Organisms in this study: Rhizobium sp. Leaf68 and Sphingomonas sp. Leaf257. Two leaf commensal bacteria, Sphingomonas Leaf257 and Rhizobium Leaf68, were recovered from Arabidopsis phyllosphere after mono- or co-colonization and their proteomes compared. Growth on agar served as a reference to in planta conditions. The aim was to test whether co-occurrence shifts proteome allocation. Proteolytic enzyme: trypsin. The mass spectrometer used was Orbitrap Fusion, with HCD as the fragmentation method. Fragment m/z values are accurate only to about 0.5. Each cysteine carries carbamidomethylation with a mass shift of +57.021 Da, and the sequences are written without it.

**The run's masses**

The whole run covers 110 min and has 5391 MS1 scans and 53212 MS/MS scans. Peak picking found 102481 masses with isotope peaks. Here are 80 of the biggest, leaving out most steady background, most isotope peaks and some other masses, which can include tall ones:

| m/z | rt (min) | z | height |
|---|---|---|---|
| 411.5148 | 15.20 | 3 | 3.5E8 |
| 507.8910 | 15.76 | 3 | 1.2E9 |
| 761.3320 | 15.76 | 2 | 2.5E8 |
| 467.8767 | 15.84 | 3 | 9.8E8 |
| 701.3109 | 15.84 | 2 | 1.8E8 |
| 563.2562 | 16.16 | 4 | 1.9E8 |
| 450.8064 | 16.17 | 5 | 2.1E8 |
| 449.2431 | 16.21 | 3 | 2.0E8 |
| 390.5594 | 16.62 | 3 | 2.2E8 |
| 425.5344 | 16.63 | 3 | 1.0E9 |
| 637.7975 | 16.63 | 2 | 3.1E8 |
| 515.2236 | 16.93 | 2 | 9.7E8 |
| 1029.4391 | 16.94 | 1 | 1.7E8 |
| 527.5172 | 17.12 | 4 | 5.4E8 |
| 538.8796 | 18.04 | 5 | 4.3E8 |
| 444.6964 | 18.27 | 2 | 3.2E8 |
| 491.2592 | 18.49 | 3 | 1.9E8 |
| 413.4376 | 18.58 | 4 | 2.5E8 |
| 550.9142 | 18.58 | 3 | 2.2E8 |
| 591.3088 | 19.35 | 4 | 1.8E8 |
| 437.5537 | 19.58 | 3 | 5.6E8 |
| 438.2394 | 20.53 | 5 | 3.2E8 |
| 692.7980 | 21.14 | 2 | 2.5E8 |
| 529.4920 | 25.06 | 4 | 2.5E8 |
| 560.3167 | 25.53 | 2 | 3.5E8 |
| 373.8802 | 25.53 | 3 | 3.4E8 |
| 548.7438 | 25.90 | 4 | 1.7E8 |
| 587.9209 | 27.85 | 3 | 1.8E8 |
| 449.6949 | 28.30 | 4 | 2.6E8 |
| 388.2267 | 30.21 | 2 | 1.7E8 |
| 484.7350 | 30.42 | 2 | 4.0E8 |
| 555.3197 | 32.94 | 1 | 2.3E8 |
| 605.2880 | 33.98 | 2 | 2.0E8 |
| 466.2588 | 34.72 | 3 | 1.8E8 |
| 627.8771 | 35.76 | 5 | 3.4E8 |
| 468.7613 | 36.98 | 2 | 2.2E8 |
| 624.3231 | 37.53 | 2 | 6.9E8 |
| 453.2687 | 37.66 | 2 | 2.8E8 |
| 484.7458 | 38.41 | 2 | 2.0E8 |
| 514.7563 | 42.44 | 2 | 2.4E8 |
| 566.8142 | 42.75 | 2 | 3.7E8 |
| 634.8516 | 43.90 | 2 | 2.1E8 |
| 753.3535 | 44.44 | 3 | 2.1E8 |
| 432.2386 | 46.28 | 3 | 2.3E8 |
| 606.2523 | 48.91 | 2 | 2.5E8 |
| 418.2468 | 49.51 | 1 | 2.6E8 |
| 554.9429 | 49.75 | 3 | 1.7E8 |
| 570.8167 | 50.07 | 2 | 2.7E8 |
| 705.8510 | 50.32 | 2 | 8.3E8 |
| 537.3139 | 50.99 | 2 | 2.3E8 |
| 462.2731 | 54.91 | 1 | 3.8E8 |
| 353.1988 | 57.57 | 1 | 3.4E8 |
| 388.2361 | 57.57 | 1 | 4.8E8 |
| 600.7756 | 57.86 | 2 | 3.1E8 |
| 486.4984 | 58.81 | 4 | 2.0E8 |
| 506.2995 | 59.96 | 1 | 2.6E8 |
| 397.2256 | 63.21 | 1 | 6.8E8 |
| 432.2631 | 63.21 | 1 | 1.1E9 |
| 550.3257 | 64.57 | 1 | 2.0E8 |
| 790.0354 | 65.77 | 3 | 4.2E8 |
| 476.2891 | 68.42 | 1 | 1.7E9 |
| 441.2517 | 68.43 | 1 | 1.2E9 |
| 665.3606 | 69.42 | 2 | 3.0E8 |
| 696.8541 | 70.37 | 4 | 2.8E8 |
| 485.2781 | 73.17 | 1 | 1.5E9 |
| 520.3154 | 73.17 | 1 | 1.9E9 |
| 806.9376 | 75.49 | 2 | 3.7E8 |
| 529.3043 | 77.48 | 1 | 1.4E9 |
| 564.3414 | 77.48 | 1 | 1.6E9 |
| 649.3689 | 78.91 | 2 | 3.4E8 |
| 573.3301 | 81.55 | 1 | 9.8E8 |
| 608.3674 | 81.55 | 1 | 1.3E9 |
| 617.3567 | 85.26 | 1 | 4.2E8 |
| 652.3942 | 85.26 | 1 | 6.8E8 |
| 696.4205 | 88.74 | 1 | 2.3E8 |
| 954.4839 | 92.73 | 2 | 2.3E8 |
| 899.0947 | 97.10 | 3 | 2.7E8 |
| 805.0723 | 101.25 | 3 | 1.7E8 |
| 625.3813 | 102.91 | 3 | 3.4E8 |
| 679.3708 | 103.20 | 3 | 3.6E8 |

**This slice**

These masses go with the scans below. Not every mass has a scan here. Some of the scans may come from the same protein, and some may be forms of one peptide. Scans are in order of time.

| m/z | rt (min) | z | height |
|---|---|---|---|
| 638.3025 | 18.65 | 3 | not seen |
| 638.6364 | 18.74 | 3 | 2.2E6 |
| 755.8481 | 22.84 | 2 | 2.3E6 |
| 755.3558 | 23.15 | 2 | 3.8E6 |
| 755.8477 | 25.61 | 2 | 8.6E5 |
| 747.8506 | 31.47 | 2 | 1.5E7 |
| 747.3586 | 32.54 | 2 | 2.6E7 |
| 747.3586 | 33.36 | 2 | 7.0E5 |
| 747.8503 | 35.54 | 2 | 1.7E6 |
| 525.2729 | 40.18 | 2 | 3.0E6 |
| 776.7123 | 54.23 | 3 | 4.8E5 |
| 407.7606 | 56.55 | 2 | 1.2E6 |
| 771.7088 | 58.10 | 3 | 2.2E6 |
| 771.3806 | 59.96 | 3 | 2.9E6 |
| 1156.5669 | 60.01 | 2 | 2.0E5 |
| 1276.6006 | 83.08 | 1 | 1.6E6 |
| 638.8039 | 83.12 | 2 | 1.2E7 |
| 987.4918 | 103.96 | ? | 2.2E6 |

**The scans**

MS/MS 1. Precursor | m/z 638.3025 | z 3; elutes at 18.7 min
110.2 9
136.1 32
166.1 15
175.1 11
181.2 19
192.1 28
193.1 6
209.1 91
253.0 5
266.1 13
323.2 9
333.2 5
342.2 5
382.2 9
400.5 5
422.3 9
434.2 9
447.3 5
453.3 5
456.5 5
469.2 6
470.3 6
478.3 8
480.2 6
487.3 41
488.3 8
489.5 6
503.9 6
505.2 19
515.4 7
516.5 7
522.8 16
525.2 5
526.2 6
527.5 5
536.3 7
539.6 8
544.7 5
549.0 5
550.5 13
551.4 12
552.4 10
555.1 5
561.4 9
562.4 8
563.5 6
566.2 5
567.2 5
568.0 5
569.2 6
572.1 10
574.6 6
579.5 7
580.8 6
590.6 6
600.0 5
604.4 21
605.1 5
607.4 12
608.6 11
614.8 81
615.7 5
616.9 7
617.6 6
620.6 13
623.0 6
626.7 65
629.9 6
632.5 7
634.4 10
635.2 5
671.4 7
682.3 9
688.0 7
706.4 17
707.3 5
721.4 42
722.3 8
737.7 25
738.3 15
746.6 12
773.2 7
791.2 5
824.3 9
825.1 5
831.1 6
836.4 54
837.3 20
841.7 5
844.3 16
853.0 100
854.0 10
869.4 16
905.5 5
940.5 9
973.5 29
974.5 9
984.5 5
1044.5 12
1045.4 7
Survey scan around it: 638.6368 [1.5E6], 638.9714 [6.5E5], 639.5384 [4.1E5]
Sequence: AHGGVQGVYAHDSEATGTR
Match probability: 99%
Protein: S-formylglutathione hydrolase (fghA, A0ABU5LRU4, Sphingomonas sanguinis)
Assignments:
y17^2+ 853.0
b2 209.1
y18^3+ 614.8
y8 836.4
y7 721.4
y9^2+ 487.3
Imm-Y 136.1
y9 973.5
y11^2+ 604.4
y8 isotope 837.3
a2 181.2
y5 505.2
b8 706.4
y10^2+ 522.8
b9 869.4
b3 266.1
b7 607.4
y10 1044.5
y14^2+ 746.6
y1 175.1
y6 634.4
y16^2+ 824.3
Imm-H 110.2
y9 isotope 974.5
b5 422.3
b4 323.2
b10 940.5
y13^2+ 682.3
y4 434.2
b11^2+ 539.6
y9-H2O^2+ 478.3
y7 isotope 722.3
y10 isotope 1045.4
b8 isotope 707.3
y3 333.2

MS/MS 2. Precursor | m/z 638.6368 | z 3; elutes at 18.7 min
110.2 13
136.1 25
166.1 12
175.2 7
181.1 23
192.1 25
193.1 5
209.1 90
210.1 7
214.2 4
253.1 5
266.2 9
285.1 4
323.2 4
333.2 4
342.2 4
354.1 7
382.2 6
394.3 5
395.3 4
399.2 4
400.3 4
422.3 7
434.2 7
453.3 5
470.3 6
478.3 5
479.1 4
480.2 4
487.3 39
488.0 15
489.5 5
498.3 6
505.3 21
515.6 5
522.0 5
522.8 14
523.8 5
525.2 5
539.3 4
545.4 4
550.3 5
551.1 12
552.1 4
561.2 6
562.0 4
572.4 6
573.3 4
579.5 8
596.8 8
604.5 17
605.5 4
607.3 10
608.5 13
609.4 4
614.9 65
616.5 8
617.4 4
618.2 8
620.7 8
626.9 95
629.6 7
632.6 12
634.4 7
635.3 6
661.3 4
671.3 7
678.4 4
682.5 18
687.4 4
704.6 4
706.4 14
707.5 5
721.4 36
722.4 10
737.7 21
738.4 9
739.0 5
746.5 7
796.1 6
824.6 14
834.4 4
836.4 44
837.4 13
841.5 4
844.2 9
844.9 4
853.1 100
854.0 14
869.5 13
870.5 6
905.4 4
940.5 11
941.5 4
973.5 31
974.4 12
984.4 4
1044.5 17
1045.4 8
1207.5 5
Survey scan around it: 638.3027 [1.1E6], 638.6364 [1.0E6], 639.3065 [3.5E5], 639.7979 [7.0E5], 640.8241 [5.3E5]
Sequence: AHGGVQGVYAHDSEATGTR isolated at M+1
Match probability: 99%
Protein: S-formylglutathione hydrolase (fghA, A0ABU5LRU4, Sphingomonas sanguinis)
Assignments:
y17^2+ 853.1
b2 209.1
y18^3+ 614.9
y8 836.4
y9^2+ 487.3
y7 721.4
y9 973.5
b2-NH3 192.1
Imm-Y 136.1
a2 181.1
y5 505.3
y13^2+ 682.5
y10 1044.5
y11^2+ 604.5
y10^2+ 522.8
y16^2+ 824.6
b8 706.4
Imm-H 110.2
y8 isotope 837.4
b9 869.5
p-H2O^3+ 632.6
y9 isotope 974.4
b10 940.5
y7 isotope 722.4
b7 607.3
y17-H2O^2+ 844.2
b3 266.2
y10 isotope 1045.4
b12^2+ 596.8
y1 175.2
y4 434.2
y6 634.4
y14^2+ 746.5
b5 422.3
b9 isotope 870.5
y11 1207.5
b6 550.3
b8 isotope 707.5
y3 333.2
b11^2+ 539.3
b10 isotope 941.5
b4 323.2

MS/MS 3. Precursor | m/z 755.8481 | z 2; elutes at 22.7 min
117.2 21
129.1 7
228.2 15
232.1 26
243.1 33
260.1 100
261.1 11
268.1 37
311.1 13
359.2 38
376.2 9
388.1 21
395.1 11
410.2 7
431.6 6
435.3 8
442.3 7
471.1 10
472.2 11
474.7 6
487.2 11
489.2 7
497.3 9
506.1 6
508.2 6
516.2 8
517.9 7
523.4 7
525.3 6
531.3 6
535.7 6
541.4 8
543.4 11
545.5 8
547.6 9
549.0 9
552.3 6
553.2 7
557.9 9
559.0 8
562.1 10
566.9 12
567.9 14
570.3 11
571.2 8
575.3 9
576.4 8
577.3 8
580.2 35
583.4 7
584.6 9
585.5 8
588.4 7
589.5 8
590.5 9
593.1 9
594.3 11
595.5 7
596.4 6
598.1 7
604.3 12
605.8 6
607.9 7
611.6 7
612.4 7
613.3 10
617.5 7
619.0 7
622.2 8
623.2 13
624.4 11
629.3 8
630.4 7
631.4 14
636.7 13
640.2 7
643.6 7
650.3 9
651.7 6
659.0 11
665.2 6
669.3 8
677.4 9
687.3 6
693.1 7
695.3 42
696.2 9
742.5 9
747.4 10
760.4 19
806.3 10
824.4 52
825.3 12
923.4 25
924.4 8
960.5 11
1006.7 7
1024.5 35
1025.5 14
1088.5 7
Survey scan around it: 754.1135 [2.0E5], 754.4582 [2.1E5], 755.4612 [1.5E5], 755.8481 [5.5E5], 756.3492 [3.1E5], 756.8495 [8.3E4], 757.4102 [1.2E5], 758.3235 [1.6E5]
Sequence: VCVQTVEN(deam)GQM(ox)TK
Match probability: 99%
Protein: Isocitrate dehydrogenase [NADP] (HKX05_13405, A0A147J017, Sphingomonas sanguinis)
Assignments:
b2 260.1
y7 824.4
y6 695.3
b3 359.2
y5 580.2
y9 1024.5
a2 232.1
y8 923.4
y9 isotope 1025.5
y7 isotope 825.3
b4 487.2
b5-H2O 570.3
y3 395.1
y6 isotope 696.2
b6-H2O 669.3
y8 isotope 924.4
y1-H2O 129.1
b5 588.4
y4 523.4
a10 1088.5
b6 687.3

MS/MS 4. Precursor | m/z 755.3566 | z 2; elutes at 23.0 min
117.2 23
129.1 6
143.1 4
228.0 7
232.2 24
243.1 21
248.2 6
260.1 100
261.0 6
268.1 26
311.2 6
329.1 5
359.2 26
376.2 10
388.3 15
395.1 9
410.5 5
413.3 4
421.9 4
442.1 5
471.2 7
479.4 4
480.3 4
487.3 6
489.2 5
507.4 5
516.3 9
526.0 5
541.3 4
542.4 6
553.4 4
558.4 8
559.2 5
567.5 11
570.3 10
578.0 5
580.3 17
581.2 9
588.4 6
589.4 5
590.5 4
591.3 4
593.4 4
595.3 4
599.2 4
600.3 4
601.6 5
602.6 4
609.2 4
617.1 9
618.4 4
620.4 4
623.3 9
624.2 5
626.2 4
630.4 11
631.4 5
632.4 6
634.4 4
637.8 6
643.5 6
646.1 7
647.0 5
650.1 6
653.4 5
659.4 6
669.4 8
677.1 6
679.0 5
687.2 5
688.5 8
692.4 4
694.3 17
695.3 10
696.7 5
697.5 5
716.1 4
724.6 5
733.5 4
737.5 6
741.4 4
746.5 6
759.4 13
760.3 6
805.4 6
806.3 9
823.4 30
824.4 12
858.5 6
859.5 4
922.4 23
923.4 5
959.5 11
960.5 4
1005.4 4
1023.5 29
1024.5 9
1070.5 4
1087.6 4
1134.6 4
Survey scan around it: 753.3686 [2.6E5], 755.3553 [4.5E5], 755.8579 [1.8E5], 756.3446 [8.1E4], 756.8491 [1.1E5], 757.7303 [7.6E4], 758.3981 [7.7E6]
Relative to scan 3, the neutral mass is about 0.98 Da lighter. Recurring here: scan 3's b2, b3, b4, b5, y3 and y5.
Sequence: VCVQTVENGQM(ox)TK
Match probability: 99%
Protein: Isocitrate dehydrogenase [NADP] (HKX05_13405, A0A147J017, Sphingomonas sanguinis)
Assignments:
b2 260.1
y7 823.4
y9 1023.5
b3 359.2
a2 232.2
y8 922.4
b2-NH3 243.1
y6 694.3
y5 580.3
y7 isotope 824.4
y10-H2O^2+ 567.5
a9 959.5
b5-H2O 570.3
y6 isotope 695.3
y9 isotope 1024.5
y3 395.1
y7-NH3 806.3
b6-H2O 669.4
b4 487.3
a6 659.4
y1-H2O 129.1
b5 588.4
y7-H2O 805.4
y2 248.2
y8 isotope 923.4
y9-H2O 1005.4
a10 1087.6

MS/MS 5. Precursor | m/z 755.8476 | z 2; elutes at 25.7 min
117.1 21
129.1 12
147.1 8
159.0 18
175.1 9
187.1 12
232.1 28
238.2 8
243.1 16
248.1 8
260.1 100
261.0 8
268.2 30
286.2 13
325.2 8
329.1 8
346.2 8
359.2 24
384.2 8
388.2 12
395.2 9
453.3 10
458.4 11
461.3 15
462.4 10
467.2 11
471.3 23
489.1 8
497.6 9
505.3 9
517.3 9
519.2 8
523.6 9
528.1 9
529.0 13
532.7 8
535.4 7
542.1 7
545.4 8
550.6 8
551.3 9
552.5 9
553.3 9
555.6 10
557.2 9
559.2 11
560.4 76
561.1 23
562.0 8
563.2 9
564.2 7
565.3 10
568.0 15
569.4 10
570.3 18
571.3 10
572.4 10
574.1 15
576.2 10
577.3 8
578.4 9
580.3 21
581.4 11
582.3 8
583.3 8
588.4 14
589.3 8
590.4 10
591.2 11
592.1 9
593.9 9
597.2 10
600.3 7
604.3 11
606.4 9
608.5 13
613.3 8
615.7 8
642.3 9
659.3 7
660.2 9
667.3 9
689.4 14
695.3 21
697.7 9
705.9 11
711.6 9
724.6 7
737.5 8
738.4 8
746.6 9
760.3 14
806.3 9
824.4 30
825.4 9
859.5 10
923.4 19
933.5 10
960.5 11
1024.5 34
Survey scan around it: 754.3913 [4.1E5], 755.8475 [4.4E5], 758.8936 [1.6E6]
The same precursor as scan 3, but 3 min later. The peaks in common include scan 3's b3, b5, y3, y5, y6, y7, y8 and y9.
Sequence: VCVQTVEN(deam)GQM(ox)TK
Match probability: 98%
Protein: Isocitrate dehydrogenase [NADP] (HKX05_13405, A0A147J017, Sphingomonas sanguinis)
Assignments:
b2 260.1
a5 560.4
y9 1024.5
y7 824.4
a2 232.1
b3 359.2
y6 695.3
y5 580.3
y8 923.4
b5-H2O 570.3
b5 588.4
y1-H2O 129.1
y7 isotope 825.4
y4-H2O 505.3
y3 395.2
y1 147.1
y2 248.1
a6 659.3

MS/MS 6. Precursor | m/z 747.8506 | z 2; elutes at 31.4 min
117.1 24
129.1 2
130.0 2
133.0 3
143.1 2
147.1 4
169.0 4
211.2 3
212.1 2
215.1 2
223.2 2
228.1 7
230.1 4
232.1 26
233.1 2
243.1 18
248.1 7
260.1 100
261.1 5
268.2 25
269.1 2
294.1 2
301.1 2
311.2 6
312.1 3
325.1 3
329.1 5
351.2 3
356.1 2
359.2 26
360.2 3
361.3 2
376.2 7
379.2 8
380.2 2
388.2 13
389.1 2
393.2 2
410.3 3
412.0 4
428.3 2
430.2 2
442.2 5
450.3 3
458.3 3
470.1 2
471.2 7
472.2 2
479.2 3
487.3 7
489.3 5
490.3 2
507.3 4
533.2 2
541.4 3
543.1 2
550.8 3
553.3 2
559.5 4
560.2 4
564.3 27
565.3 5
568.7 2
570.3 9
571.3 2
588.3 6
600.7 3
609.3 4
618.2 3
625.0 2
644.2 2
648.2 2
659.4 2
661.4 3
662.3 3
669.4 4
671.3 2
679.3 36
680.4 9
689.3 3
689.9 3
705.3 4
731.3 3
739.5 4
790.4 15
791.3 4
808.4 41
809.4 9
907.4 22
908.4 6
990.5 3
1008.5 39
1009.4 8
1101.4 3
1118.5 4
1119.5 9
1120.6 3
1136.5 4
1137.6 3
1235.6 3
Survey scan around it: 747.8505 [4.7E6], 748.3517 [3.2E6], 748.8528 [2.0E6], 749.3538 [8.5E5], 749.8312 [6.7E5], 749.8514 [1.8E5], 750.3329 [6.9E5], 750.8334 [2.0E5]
Compared with scan 5, this peptide measures about 15.99 Da lighter. Recurring here: scan 5's b2, b3, b5, y1 and y2. Shifted by that mass: scan 5's y3 to 379.2, y5 to 564.3, y6 to 679.3, y7 to 808.4, y8 to 907.4.
Sequence: VCVQTVEN(deam)GQMTK
Match probability: 95%
Protein: Isocitrate dehydrogenase [NADP] (HKX05_13405, A0A147J017, Sphingomonas sanguinis)
Assignments:
b2 260.1
y7 808.4
y9 1008.5
y6 679.3
y5 564.3
a2 232.1
b3 359.2
y8 907.4
b2-NH3 243.1
y7-H2O 790.4
b5-H2O 570.3
y10-NH3 1119.5
y7 isotope 809.4
y6 isotope 680.4
y3 379.2
y9 isotope 1009.4
b4 487.3
y2 248.1
y8 isotope 908.4
b5 588.3
y4-H2O 489.3
y5 isotope 565.3
y1 147.1
b6-H2O 669.4
y10 1136.5
y10-H2O 1118.5
y2-H2O 230.1
y4 507.3
y9-H2O 990.5
y6-NH3 662.3
y11 1235.6
y6-H2O 661.4
y10 isotope 1137.6
y10-NH3 isotope 1120.6
b3 isotope 360.2
y3 isotope 380.2
a6 659.4
y10^2+ 568.7
y1-H2O 129.1

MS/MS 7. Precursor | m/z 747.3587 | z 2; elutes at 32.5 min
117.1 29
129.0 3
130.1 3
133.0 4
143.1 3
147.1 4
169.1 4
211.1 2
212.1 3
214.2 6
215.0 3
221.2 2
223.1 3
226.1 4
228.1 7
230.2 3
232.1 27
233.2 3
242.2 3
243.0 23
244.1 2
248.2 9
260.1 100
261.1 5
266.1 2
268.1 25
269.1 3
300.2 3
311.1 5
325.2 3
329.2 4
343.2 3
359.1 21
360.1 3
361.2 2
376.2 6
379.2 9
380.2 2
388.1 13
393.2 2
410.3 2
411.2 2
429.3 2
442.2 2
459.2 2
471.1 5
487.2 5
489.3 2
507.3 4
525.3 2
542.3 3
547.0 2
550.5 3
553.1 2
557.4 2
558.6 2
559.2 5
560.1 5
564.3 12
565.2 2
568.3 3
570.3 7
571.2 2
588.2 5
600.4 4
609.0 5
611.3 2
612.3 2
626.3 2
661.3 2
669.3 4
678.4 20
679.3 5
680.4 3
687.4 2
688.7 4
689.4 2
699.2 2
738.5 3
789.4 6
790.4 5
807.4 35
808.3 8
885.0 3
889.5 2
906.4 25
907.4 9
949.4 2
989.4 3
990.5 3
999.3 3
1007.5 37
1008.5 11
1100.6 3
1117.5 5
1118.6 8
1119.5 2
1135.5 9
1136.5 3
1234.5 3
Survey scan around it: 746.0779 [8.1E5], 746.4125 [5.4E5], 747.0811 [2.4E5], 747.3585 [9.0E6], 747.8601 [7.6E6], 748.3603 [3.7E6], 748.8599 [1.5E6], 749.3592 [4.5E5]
Relative to scan 6, the neutral mass is about 0.98 Da lighter. Shared peaks include that scan's b4, b5, y1, y2, y3, y4, y5 and y10^2+.
Sequence: VCVQTVENGQMTK
Match probability: 99%
Protein: Isocitrate dehydrogenase [NADP] (HKX05_13405, A0A147J017, Sphingomonas sanguinis)
Assignments:
b2 260.1
y9 1007.5
y7 807.4
a2 232.1
y8 906.4
b2-NH3 243.0
b3 359.1
y6 678.4
y5 564.3
y9 isotope 1008.5
y10 1135.5
y8 isotope 907.4
y3 379.2
y2 248.2
y10-NH3 1118.6
y7 isotope 808.3
b5-H2O 570.3
y7-H2O 789.4
b4 487.2
y10-H2O 1117.5
b5 588.2
y6 isotope 679.3
y1 147.1
b6-H2O 669.3
y4 507.3
b2-H2O 242.2
y9-H2O 989.4
b3 isotope 360.1
y2-H2O 230.2
y10^2+ 568.3
y1-NH3 130.1
y11 1234.5
y10 isotope 1136.5
y4-H2O 489.3
y5 isotope 565.2
a4 459.2
b5-H2O isotope 571.2
y10-NH3 isotope 1119.5
b6 687.4
y8-NH3 889.5
y6-NH3 661.3
y3 isotope 380.2

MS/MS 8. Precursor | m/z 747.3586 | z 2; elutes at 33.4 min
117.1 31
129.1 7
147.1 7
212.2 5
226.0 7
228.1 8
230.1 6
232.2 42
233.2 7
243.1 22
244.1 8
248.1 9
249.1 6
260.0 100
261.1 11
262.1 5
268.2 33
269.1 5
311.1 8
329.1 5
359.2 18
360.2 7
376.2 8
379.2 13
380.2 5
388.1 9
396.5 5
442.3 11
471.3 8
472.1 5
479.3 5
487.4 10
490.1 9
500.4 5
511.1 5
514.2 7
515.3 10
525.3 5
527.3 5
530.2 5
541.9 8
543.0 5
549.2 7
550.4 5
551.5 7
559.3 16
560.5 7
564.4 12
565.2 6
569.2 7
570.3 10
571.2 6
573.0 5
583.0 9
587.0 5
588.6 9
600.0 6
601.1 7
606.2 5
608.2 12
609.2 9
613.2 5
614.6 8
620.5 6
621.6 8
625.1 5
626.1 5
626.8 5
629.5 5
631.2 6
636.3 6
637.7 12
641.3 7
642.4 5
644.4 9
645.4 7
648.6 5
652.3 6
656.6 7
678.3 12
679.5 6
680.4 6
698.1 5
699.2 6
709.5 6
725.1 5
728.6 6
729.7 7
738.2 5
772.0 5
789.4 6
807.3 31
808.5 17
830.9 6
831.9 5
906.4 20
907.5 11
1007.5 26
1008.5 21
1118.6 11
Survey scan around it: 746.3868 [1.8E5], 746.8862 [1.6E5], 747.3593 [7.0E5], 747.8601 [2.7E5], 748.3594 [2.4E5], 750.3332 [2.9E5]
The same precursor as scan 7. The peaks in common include scan 7's y1, y2, y3, y5, y6, y7, y8 and y9.
Sequence: VCVQTVENGQMTK
Match probability: 99%
Protein: Isocitrate dehydrogenase [NADP] (HKX05_13405, A0A147J017, Sphingomonas sanguinis)
Assignments:
b2 260.0
a2 232.2
y7 807.3
y9 1007.5
y9 isotope 1008.5
y8 906.4
b3 359.2
y7 isotope 808.5
y10-H2O^2+ 559.3
y3 379.2
y6 678.3
y5 564.4
y10-NH3 1118.6
y8 isotope 907.5
b4 487.4
b5-H2O 570.3
y2 248.1
y1-H2O 129.1
y1 147.1
y7-H2O 789.4
y6 isotope 679.5
y5 isotope 565.2
y2-H2O 230.1
y3 isotope 380.2

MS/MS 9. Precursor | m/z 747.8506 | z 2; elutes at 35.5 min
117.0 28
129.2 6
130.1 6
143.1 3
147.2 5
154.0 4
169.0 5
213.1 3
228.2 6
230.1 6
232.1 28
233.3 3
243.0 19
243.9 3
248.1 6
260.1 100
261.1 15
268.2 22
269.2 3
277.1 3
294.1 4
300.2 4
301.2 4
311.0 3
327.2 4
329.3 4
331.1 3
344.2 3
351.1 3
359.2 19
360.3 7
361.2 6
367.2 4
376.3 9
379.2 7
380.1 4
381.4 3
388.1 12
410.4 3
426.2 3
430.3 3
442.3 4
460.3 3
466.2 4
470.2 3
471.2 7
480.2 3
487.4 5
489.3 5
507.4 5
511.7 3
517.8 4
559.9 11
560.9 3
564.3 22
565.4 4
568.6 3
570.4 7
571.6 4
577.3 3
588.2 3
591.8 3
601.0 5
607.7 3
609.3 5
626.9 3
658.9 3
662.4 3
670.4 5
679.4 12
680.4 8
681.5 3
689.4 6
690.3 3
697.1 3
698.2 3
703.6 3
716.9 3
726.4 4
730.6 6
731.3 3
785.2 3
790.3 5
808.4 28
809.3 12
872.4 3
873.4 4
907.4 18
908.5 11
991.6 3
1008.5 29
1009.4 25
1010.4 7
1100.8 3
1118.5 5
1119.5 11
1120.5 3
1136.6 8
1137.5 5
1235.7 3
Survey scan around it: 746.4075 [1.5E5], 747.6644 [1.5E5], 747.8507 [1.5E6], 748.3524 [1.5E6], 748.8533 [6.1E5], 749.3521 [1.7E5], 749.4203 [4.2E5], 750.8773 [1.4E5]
Same precursor as scan 6, but 4 min later. Recurring here: that scan's y4, y5, y6, y7, y8, y9, y10 and y11.
Sequence: VCVQTVEN(deam)GQMTK
Match probability: 98%
Protein: Isocitrate dehydrogenase [NADP] (HKX05_13405, A0A147J017, Sphingomonas sanguinis)
Assignments:
b2 260.1
y9 1008.5
y7 808.4
a2 232.1
y5 564.3
b3 359.2
y8 907.4
y6 679.4
y7 isotope 809.3
y8 isotope 908.5
y10-H2O^2+ 559.9
y10-NH3 1119.5
y10 1136.6
y3 379.2
b5-H2O 570.4
y2 248.1
y2-H2O 230.1
y1 147.2
y4-H2O 489.3
y4 507.4
y10 isotope 1137.5
b6-NH3 670.4
y10-H2O 1118.5
y5 isotope 565.4
y10-NH3 isotope 1120.5
b5 588.2
y11 1235.7
b4-NH3 470.2

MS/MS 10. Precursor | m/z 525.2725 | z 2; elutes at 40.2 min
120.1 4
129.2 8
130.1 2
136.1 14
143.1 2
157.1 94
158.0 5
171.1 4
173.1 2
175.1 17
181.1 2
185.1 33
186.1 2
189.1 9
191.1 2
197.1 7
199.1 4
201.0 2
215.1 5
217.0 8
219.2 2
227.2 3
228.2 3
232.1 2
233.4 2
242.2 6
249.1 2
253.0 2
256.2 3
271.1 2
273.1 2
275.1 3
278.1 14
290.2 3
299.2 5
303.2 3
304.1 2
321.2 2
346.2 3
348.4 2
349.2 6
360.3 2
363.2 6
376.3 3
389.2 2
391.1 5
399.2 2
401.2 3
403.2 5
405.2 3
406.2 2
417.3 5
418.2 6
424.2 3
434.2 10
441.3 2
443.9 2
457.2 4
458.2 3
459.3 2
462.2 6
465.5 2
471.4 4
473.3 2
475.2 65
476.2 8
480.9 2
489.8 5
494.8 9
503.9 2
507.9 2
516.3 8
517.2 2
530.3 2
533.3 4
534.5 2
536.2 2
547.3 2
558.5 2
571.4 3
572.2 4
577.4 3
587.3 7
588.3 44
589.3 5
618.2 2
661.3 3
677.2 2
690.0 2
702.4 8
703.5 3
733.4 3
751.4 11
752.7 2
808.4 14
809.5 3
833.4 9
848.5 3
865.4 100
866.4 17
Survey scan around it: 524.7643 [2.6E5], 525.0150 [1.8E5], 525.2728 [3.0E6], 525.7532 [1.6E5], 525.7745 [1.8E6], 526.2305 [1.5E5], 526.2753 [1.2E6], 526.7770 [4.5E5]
Sequence: ALGGYLGQDR
Match probability: 99%
Protein: S-formylglutathione hydrolase (fghA, A0ABU5LRU4, Sphingomonas sanguinis)
Assignments:
y8 865.4
a2 or y1-H2O 157.1
y4 475.2
y5 588.3
b2 185.1
y1 175.1
y8 isotope 866.4
Imm-Y 136.1
y7 808.4
y6 751.4
y4 isotope 476.2
y3 418.2
b3 242.2
b5 462.2
y5 isotope 589.3
b4 299.2
y4-H2O 457.2
y2 290.2
y6-H2O 733.4
y3-NH3 401.2
y7 isotope 809.5
y8-NH3 848.5

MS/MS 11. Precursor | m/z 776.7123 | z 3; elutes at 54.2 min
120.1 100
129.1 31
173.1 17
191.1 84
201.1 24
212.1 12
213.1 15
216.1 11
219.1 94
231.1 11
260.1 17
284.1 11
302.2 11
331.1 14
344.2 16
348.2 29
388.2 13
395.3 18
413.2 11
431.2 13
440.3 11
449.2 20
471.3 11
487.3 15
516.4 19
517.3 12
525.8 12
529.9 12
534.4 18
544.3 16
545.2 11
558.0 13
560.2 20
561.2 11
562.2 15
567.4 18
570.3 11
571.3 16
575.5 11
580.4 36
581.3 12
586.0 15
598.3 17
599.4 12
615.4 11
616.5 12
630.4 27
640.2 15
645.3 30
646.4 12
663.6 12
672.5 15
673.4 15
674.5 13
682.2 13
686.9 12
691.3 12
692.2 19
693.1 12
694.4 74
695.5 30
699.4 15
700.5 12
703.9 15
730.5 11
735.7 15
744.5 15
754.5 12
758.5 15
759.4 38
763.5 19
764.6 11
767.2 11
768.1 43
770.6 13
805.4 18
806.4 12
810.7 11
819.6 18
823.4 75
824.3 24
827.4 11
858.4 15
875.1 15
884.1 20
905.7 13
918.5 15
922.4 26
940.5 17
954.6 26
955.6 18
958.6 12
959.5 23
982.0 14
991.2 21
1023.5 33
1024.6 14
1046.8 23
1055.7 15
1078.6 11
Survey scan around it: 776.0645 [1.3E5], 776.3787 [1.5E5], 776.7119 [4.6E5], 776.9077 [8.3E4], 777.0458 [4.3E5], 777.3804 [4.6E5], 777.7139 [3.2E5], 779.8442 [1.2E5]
Relative to scan 4, this peptide measures about 818.42 Da heavier. Recurring here: scan 4's y3, y5, y6, y7, y8 and y9. Moved by the same mass: that scan's b2 to 1078.6 (b9 here).
Sequence: FAETLEKVCVQTVENGQM(ox)TK
Match probability: 99%
Protein: Isocitrate dehydrogenase [NADP] (HKX05_13405, A0A147J017, Sphingomonas sanguinis)
Assignments:
Imm-F 120.1
b2 219.1
a2 191.1
y7 823.4
y6 694.4
y5 580.4
y9 1023.5
y1-H2O 129.1
y6 isotope 695.5
b3 348.2
y8 922.4
b2-H2O 201.1
y7 isotope 824.3
y17^2+ 991.2
b4 449.2
y15^2+ 884.1
y3 395.3
y7-H2O 805.4
y14^2+ or b7 819.6
y16^2+ 940.5
y18^2+ 1055.7
b15^2+ or y15-H2O^2+ 875.1
b8 918.5
b12^2+ 703.9
y9 isotope 1024.6
b4-H2O 431.2
y5 isotope 581.3
b6 691.3
y7-H2O isotope 806.4
b9 1078.6
y2-NH3 231.1

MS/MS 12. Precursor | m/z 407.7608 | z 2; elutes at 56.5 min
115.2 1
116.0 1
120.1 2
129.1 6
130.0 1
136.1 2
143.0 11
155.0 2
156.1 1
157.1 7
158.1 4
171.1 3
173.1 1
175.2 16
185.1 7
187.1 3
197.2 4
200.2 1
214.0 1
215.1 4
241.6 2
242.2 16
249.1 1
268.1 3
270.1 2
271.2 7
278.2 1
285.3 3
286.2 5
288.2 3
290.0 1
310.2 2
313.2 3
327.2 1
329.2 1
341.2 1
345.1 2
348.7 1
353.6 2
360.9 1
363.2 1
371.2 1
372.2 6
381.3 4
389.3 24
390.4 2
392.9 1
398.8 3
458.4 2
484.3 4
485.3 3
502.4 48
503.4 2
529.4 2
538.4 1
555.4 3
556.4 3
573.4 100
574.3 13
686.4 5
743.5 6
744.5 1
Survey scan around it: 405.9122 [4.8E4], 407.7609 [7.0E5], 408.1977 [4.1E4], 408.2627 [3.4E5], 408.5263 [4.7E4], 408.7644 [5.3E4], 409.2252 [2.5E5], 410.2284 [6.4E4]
Sequence: AGIALTLR
Match probability: 99%
Protein: S-formylglutathione hydrolase (fghA, A0ABU5LRU4, Sphingomonas sanguinis)
Assignments:
y5 573.4
y4 502.4
y3 389.3
b3 242.2
y1 175.2
y5 isotope 574.3
y2-NH3 271.2
y1-H2O 157.1
y7 743.5
b2 129.1
y6 686.4
y4-H2O 484.3
y5-H2O 555.4
p-H2O^2+ 398.8
y2 288.2
b4 313.2
a4 285.3
y4 isotope 503.4
y3 isotope 390.4
y7 isotope 744.5

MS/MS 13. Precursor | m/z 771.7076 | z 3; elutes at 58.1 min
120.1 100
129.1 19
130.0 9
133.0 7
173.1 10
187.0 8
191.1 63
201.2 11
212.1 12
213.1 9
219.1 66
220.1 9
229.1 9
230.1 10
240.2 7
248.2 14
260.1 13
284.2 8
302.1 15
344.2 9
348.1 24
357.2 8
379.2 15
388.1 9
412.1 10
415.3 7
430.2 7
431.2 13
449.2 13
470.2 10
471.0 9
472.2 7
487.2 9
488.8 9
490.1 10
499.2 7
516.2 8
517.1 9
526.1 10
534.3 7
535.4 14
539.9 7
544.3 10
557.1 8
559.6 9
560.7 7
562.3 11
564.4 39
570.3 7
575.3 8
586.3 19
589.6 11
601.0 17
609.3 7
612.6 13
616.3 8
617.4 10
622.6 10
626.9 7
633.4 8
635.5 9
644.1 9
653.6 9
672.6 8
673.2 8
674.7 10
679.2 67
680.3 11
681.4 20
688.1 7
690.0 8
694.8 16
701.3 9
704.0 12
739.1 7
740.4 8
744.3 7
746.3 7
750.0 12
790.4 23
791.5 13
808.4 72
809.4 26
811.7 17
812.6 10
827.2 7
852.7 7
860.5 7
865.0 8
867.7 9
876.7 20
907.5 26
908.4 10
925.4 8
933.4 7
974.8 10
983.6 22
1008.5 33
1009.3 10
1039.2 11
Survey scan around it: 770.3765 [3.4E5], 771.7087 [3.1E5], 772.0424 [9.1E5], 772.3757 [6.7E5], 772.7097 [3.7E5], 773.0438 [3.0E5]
Compared with scan 6, this peptide measures about 818.41 Da heavier. Recurring here: scan 6's y2, y3, y5, y6, y7, y8 and y9.
Sequence: FAETLEKVCVQTVEN(deam)GQMTK
Match probability: 98%
Protein: Isocitrate dehydrogenase [NADP] (HKX05_13405, A0A147J017, Sphingomonas sanguinis)
Assignments:
Imm-F 120.1
y7 808.4
y6 679.2
b2 219.1
a2 191.1
y5 564.4
y9 1008.5
y7 isotope 809.4
y8 907.5
b3 348.1
y7-H2O 790.4
y17^2+ 983.6
y15^2+ 876.7
y1-H2O 129.1
y3 379.2
y2 248.2
b4-H2O 431.2
b4 449.2
y7-H2O isotope 791.5
b12^2+ 704.0
b5 562.3
y6 isotope 680.3
y9 isotope 1009.3
y8 isotope 908.4
b5-H2O 544.3
b11^2+ 653.6
y11-H2O^2+ 609.3
a5 534.3
b9^2+ 539.9

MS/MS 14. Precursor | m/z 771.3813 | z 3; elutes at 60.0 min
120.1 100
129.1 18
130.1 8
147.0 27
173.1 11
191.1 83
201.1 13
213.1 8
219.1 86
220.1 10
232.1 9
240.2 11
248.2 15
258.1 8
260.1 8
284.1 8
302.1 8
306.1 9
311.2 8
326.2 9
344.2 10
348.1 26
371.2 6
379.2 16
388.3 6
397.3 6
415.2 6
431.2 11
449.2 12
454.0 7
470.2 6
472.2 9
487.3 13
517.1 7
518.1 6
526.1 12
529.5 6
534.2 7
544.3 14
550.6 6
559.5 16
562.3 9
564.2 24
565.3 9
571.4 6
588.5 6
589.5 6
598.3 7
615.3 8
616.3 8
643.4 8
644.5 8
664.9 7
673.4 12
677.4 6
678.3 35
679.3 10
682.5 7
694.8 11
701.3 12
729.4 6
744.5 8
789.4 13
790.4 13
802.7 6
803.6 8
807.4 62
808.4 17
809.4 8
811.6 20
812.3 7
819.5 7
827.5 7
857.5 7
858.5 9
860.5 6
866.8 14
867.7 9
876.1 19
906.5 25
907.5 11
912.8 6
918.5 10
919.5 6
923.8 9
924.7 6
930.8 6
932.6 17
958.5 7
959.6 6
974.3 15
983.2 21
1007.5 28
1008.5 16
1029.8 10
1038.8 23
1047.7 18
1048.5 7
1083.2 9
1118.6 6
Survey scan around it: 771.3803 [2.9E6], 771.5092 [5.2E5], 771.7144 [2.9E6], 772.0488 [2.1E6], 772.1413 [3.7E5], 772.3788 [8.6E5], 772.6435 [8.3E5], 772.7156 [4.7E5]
Relative to scan 13, this peptide measures about 0.98 Da lighter. Recurring here: that scan's b2, b3, b4, b5, y2, y3, y5 and y17^2+.
Sequence: FAETLEKVCVQTVENGQMTK
Match probability: 99%
Protein: Isocitrate dehydrogenase [NADP] (HKX05_13405, A0A147J017, Sphingomonas sanguinis)
Assignments:
Imm-F 120.1
b2 219.1
a2 191.1
y7 807.4
y6 678.3
y9 1007.5
y1 147.0
b3 348.1
y8 906.5
y5 564.2
y17^2+ 983.2
y14^2+ 811.6
y15^2+ 876.1
y18^2+ 1047.7
y1-H2O 129.1
y7 isotope 808.4
y16^2+ 932.6
y3 379.2
y9 isotope 1008.5
y10-H2O^2+ 559.5
y2 248.2
b5-H2O 544.3
y7-H2O 789.4
b2-H2O 201.1
b4 449.2
b6-H2O 673.4
y8 isotope 907.5
b4-H2O 431.2
b8 918.5
y6 isotope 679.3
y19^2+ 1083.2
b5 562.3
y5 isotope 565.3
b17-H2O^2+ 958.5
b7 819.5
b10^2+ 589.5
b8 isotope 919.5

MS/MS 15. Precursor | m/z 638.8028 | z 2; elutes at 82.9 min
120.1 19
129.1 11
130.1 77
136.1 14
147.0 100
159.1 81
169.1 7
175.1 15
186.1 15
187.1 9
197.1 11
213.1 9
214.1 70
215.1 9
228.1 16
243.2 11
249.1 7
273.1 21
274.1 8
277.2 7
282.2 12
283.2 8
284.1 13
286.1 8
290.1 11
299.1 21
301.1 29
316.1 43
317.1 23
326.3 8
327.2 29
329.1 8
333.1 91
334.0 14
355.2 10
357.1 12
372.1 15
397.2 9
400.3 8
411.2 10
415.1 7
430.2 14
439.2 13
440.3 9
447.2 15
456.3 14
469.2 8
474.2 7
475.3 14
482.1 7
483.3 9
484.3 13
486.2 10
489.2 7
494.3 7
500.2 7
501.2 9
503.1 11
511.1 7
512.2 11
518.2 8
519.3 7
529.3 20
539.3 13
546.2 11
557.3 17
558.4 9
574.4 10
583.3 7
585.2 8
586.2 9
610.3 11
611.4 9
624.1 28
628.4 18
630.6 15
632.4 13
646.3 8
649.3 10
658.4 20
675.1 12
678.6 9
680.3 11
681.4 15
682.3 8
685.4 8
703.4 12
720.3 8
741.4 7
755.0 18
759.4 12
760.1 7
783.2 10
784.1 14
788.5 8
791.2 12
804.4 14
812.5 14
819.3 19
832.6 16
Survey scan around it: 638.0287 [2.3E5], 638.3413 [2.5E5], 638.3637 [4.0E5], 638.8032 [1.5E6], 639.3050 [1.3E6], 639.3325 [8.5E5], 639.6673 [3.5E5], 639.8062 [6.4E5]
Sequence: VNLETAMANWQ
Match probability: 99%
Protein: Isocitrate dehydrogenase [NADP] (HKX05_13405, A0A147J017, Sphingomonas sanguinis)
Assignments:
y1 147.0
y2 333.1
Imm-W 159.1
b2 214.1
y2-NH3 316.1
b3 327.2
b6 628.4
b5 557.3
a2 186.1
y3 447.2
y7-NH3 804.4
b4 456.3
y3-NH3 430.2
b4-NH3 439.2
b5-H2O 539.3
b7 759.4
b6-H2O 610.3
y1-H2O 129.1
b2-NH3 197.1
y5 649.3
y4-NH3 501.2
y4 518.2
y6 720.3
b7-H2O 741.4
y4-H2O 500.2

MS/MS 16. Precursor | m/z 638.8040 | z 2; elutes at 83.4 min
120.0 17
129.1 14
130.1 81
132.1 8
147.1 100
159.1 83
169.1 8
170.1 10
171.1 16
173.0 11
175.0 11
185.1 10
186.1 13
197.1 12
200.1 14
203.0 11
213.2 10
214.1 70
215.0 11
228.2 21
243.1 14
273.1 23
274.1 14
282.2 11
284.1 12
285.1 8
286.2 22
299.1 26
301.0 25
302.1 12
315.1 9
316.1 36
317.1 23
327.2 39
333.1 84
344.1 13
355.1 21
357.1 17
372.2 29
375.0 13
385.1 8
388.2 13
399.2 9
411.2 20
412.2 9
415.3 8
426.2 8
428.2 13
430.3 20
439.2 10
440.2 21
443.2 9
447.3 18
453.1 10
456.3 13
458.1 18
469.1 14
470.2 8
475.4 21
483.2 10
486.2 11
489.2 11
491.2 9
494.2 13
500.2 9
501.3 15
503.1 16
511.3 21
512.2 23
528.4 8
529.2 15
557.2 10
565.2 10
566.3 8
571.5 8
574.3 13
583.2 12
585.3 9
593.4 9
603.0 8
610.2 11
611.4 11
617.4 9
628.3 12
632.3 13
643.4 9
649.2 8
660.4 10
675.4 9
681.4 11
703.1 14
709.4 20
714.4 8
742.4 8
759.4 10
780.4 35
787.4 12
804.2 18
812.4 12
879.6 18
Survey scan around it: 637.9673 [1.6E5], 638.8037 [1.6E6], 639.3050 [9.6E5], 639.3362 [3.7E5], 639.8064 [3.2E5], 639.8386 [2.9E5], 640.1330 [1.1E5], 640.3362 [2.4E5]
The same precursor as scan 15 and at about the same time. Recurring here: that scan's b4, b5, b6, b7, y1, y2, y3 and y5.
Sequence: VNLETAMANWQ
Match probability: 99%
Protein: Isocitrate dehydrogenase [NADP] (HKX05_13405, A0A147J017, Sphingomonas sanguinis)
Assignments:
y1 147.1
y2 333.1
Imm-W 159.1
b2 214.1
b3 327.2
y2-NH3 316.1
a3 299.1
y3 447.3
a2 186.1
a4 428.2
b4 456.3
b6 628.3
b8-H2O 812.4
b2-NH3 197.1
b4-NH3 439.2
b5 557.2
b7 759.4
y4-H2O 500.2
y2-H2O 315.1
y5 649.2
b7-NH3 742.4

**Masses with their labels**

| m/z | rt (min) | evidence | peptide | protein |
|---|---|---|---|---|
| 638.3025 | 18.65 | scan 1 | AHGGVQGVYAHDSEATGTR | fghA |
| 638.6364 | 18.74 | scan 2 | AHGGVQGVYAHDSEATGTR isolated at M+1 | fghA |
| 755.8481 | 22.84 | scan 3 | VCVQTVEN(deam)GQM(ox)TK | Isocitrate dehydrogenase [NADP] (A0A147J017) |
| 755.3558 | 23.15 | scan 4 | VCVQTVENGQM(ox)TK | Isocitrate dehydrogenase [NADP] (A0A147J017) |
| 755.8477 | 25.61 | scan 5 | VCVQTVEN(deam)GQM(ox)TK | Isocitrate dehydrogenase [NADP] (A0A147J017) |
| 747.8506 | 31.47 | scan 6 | VCVQTVEN(deam)GQMTK | Isocitrate dehydrogenase [NADP] (A0A147J017) |
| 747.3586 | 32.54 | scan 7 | VCVQTVENGQMTK | Isocitrate dehydrogenase [NADP] (A0A147J017) |
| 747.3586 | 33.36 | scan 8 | VCVQTVENGQMTK | Isocitrate dehydrogenase [NADP] (A0A147J017) |
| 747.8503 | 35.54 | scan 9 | VCVQTVEN(deam)GQMTK | Isocitrate dehydrogenase [NADP] (A0A147J017) |
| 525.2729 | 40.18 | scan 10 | ALGGYLGQDR | fghA |
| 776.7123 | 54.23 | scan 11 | FAETLEKVCVQTVENGQM(ox)TK | Isocitrate dehydrogenase [NADP] (A0A147J017) |
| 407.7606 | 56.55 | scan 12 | AGIALTLR | fghA |
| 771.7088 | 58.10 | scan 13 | FAETLEKVCVQTVEN(deam)GQMTK | Isocitrate dehydrogenase [NADP] (A0A147J017) |
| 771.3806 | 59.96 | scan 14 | FAETLEKVCVQTVENGQMTK | Isocitrate dehydrogenase [NADP] (A0A147J017) |
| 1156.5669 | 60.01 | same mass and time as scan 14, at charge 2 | FAETLEKVCVQTVENGQMTK | Isocitrate dehydrogenase [NADP] (A0A147J017) |
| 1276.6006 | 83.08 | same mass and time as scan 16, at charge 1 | VNLETAMANWQ | Isocitrate dehydrogenase [NADP] (A0A147J017) |
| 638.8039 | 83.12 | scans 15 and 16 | VNLETAMANWQ | Isocitrate dehydrogenase [NADP] (A0A147J017) |
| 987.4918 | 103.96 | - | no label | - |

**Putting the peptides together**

- Scans 1, 2, 10 and 12: 3 peptides of S-formylglutathione hydrolase (fghA, A0ABU5LRU4, Sphingomonas sanguinis). These scans cover residues 11-29, 187-196 and 244-251 of its 280 residues.
- Scans 3, 4, 5, 6, 7, 8, 9, 11, 13, 14, 15 and 16: 3 peptides of Isocitrate dehydrogenase [NADP] (HKX05_13405, A0A147J017, Sphingomonas sanguinis). These scans cover residues 353-372 and 396-406 of its 406 residues.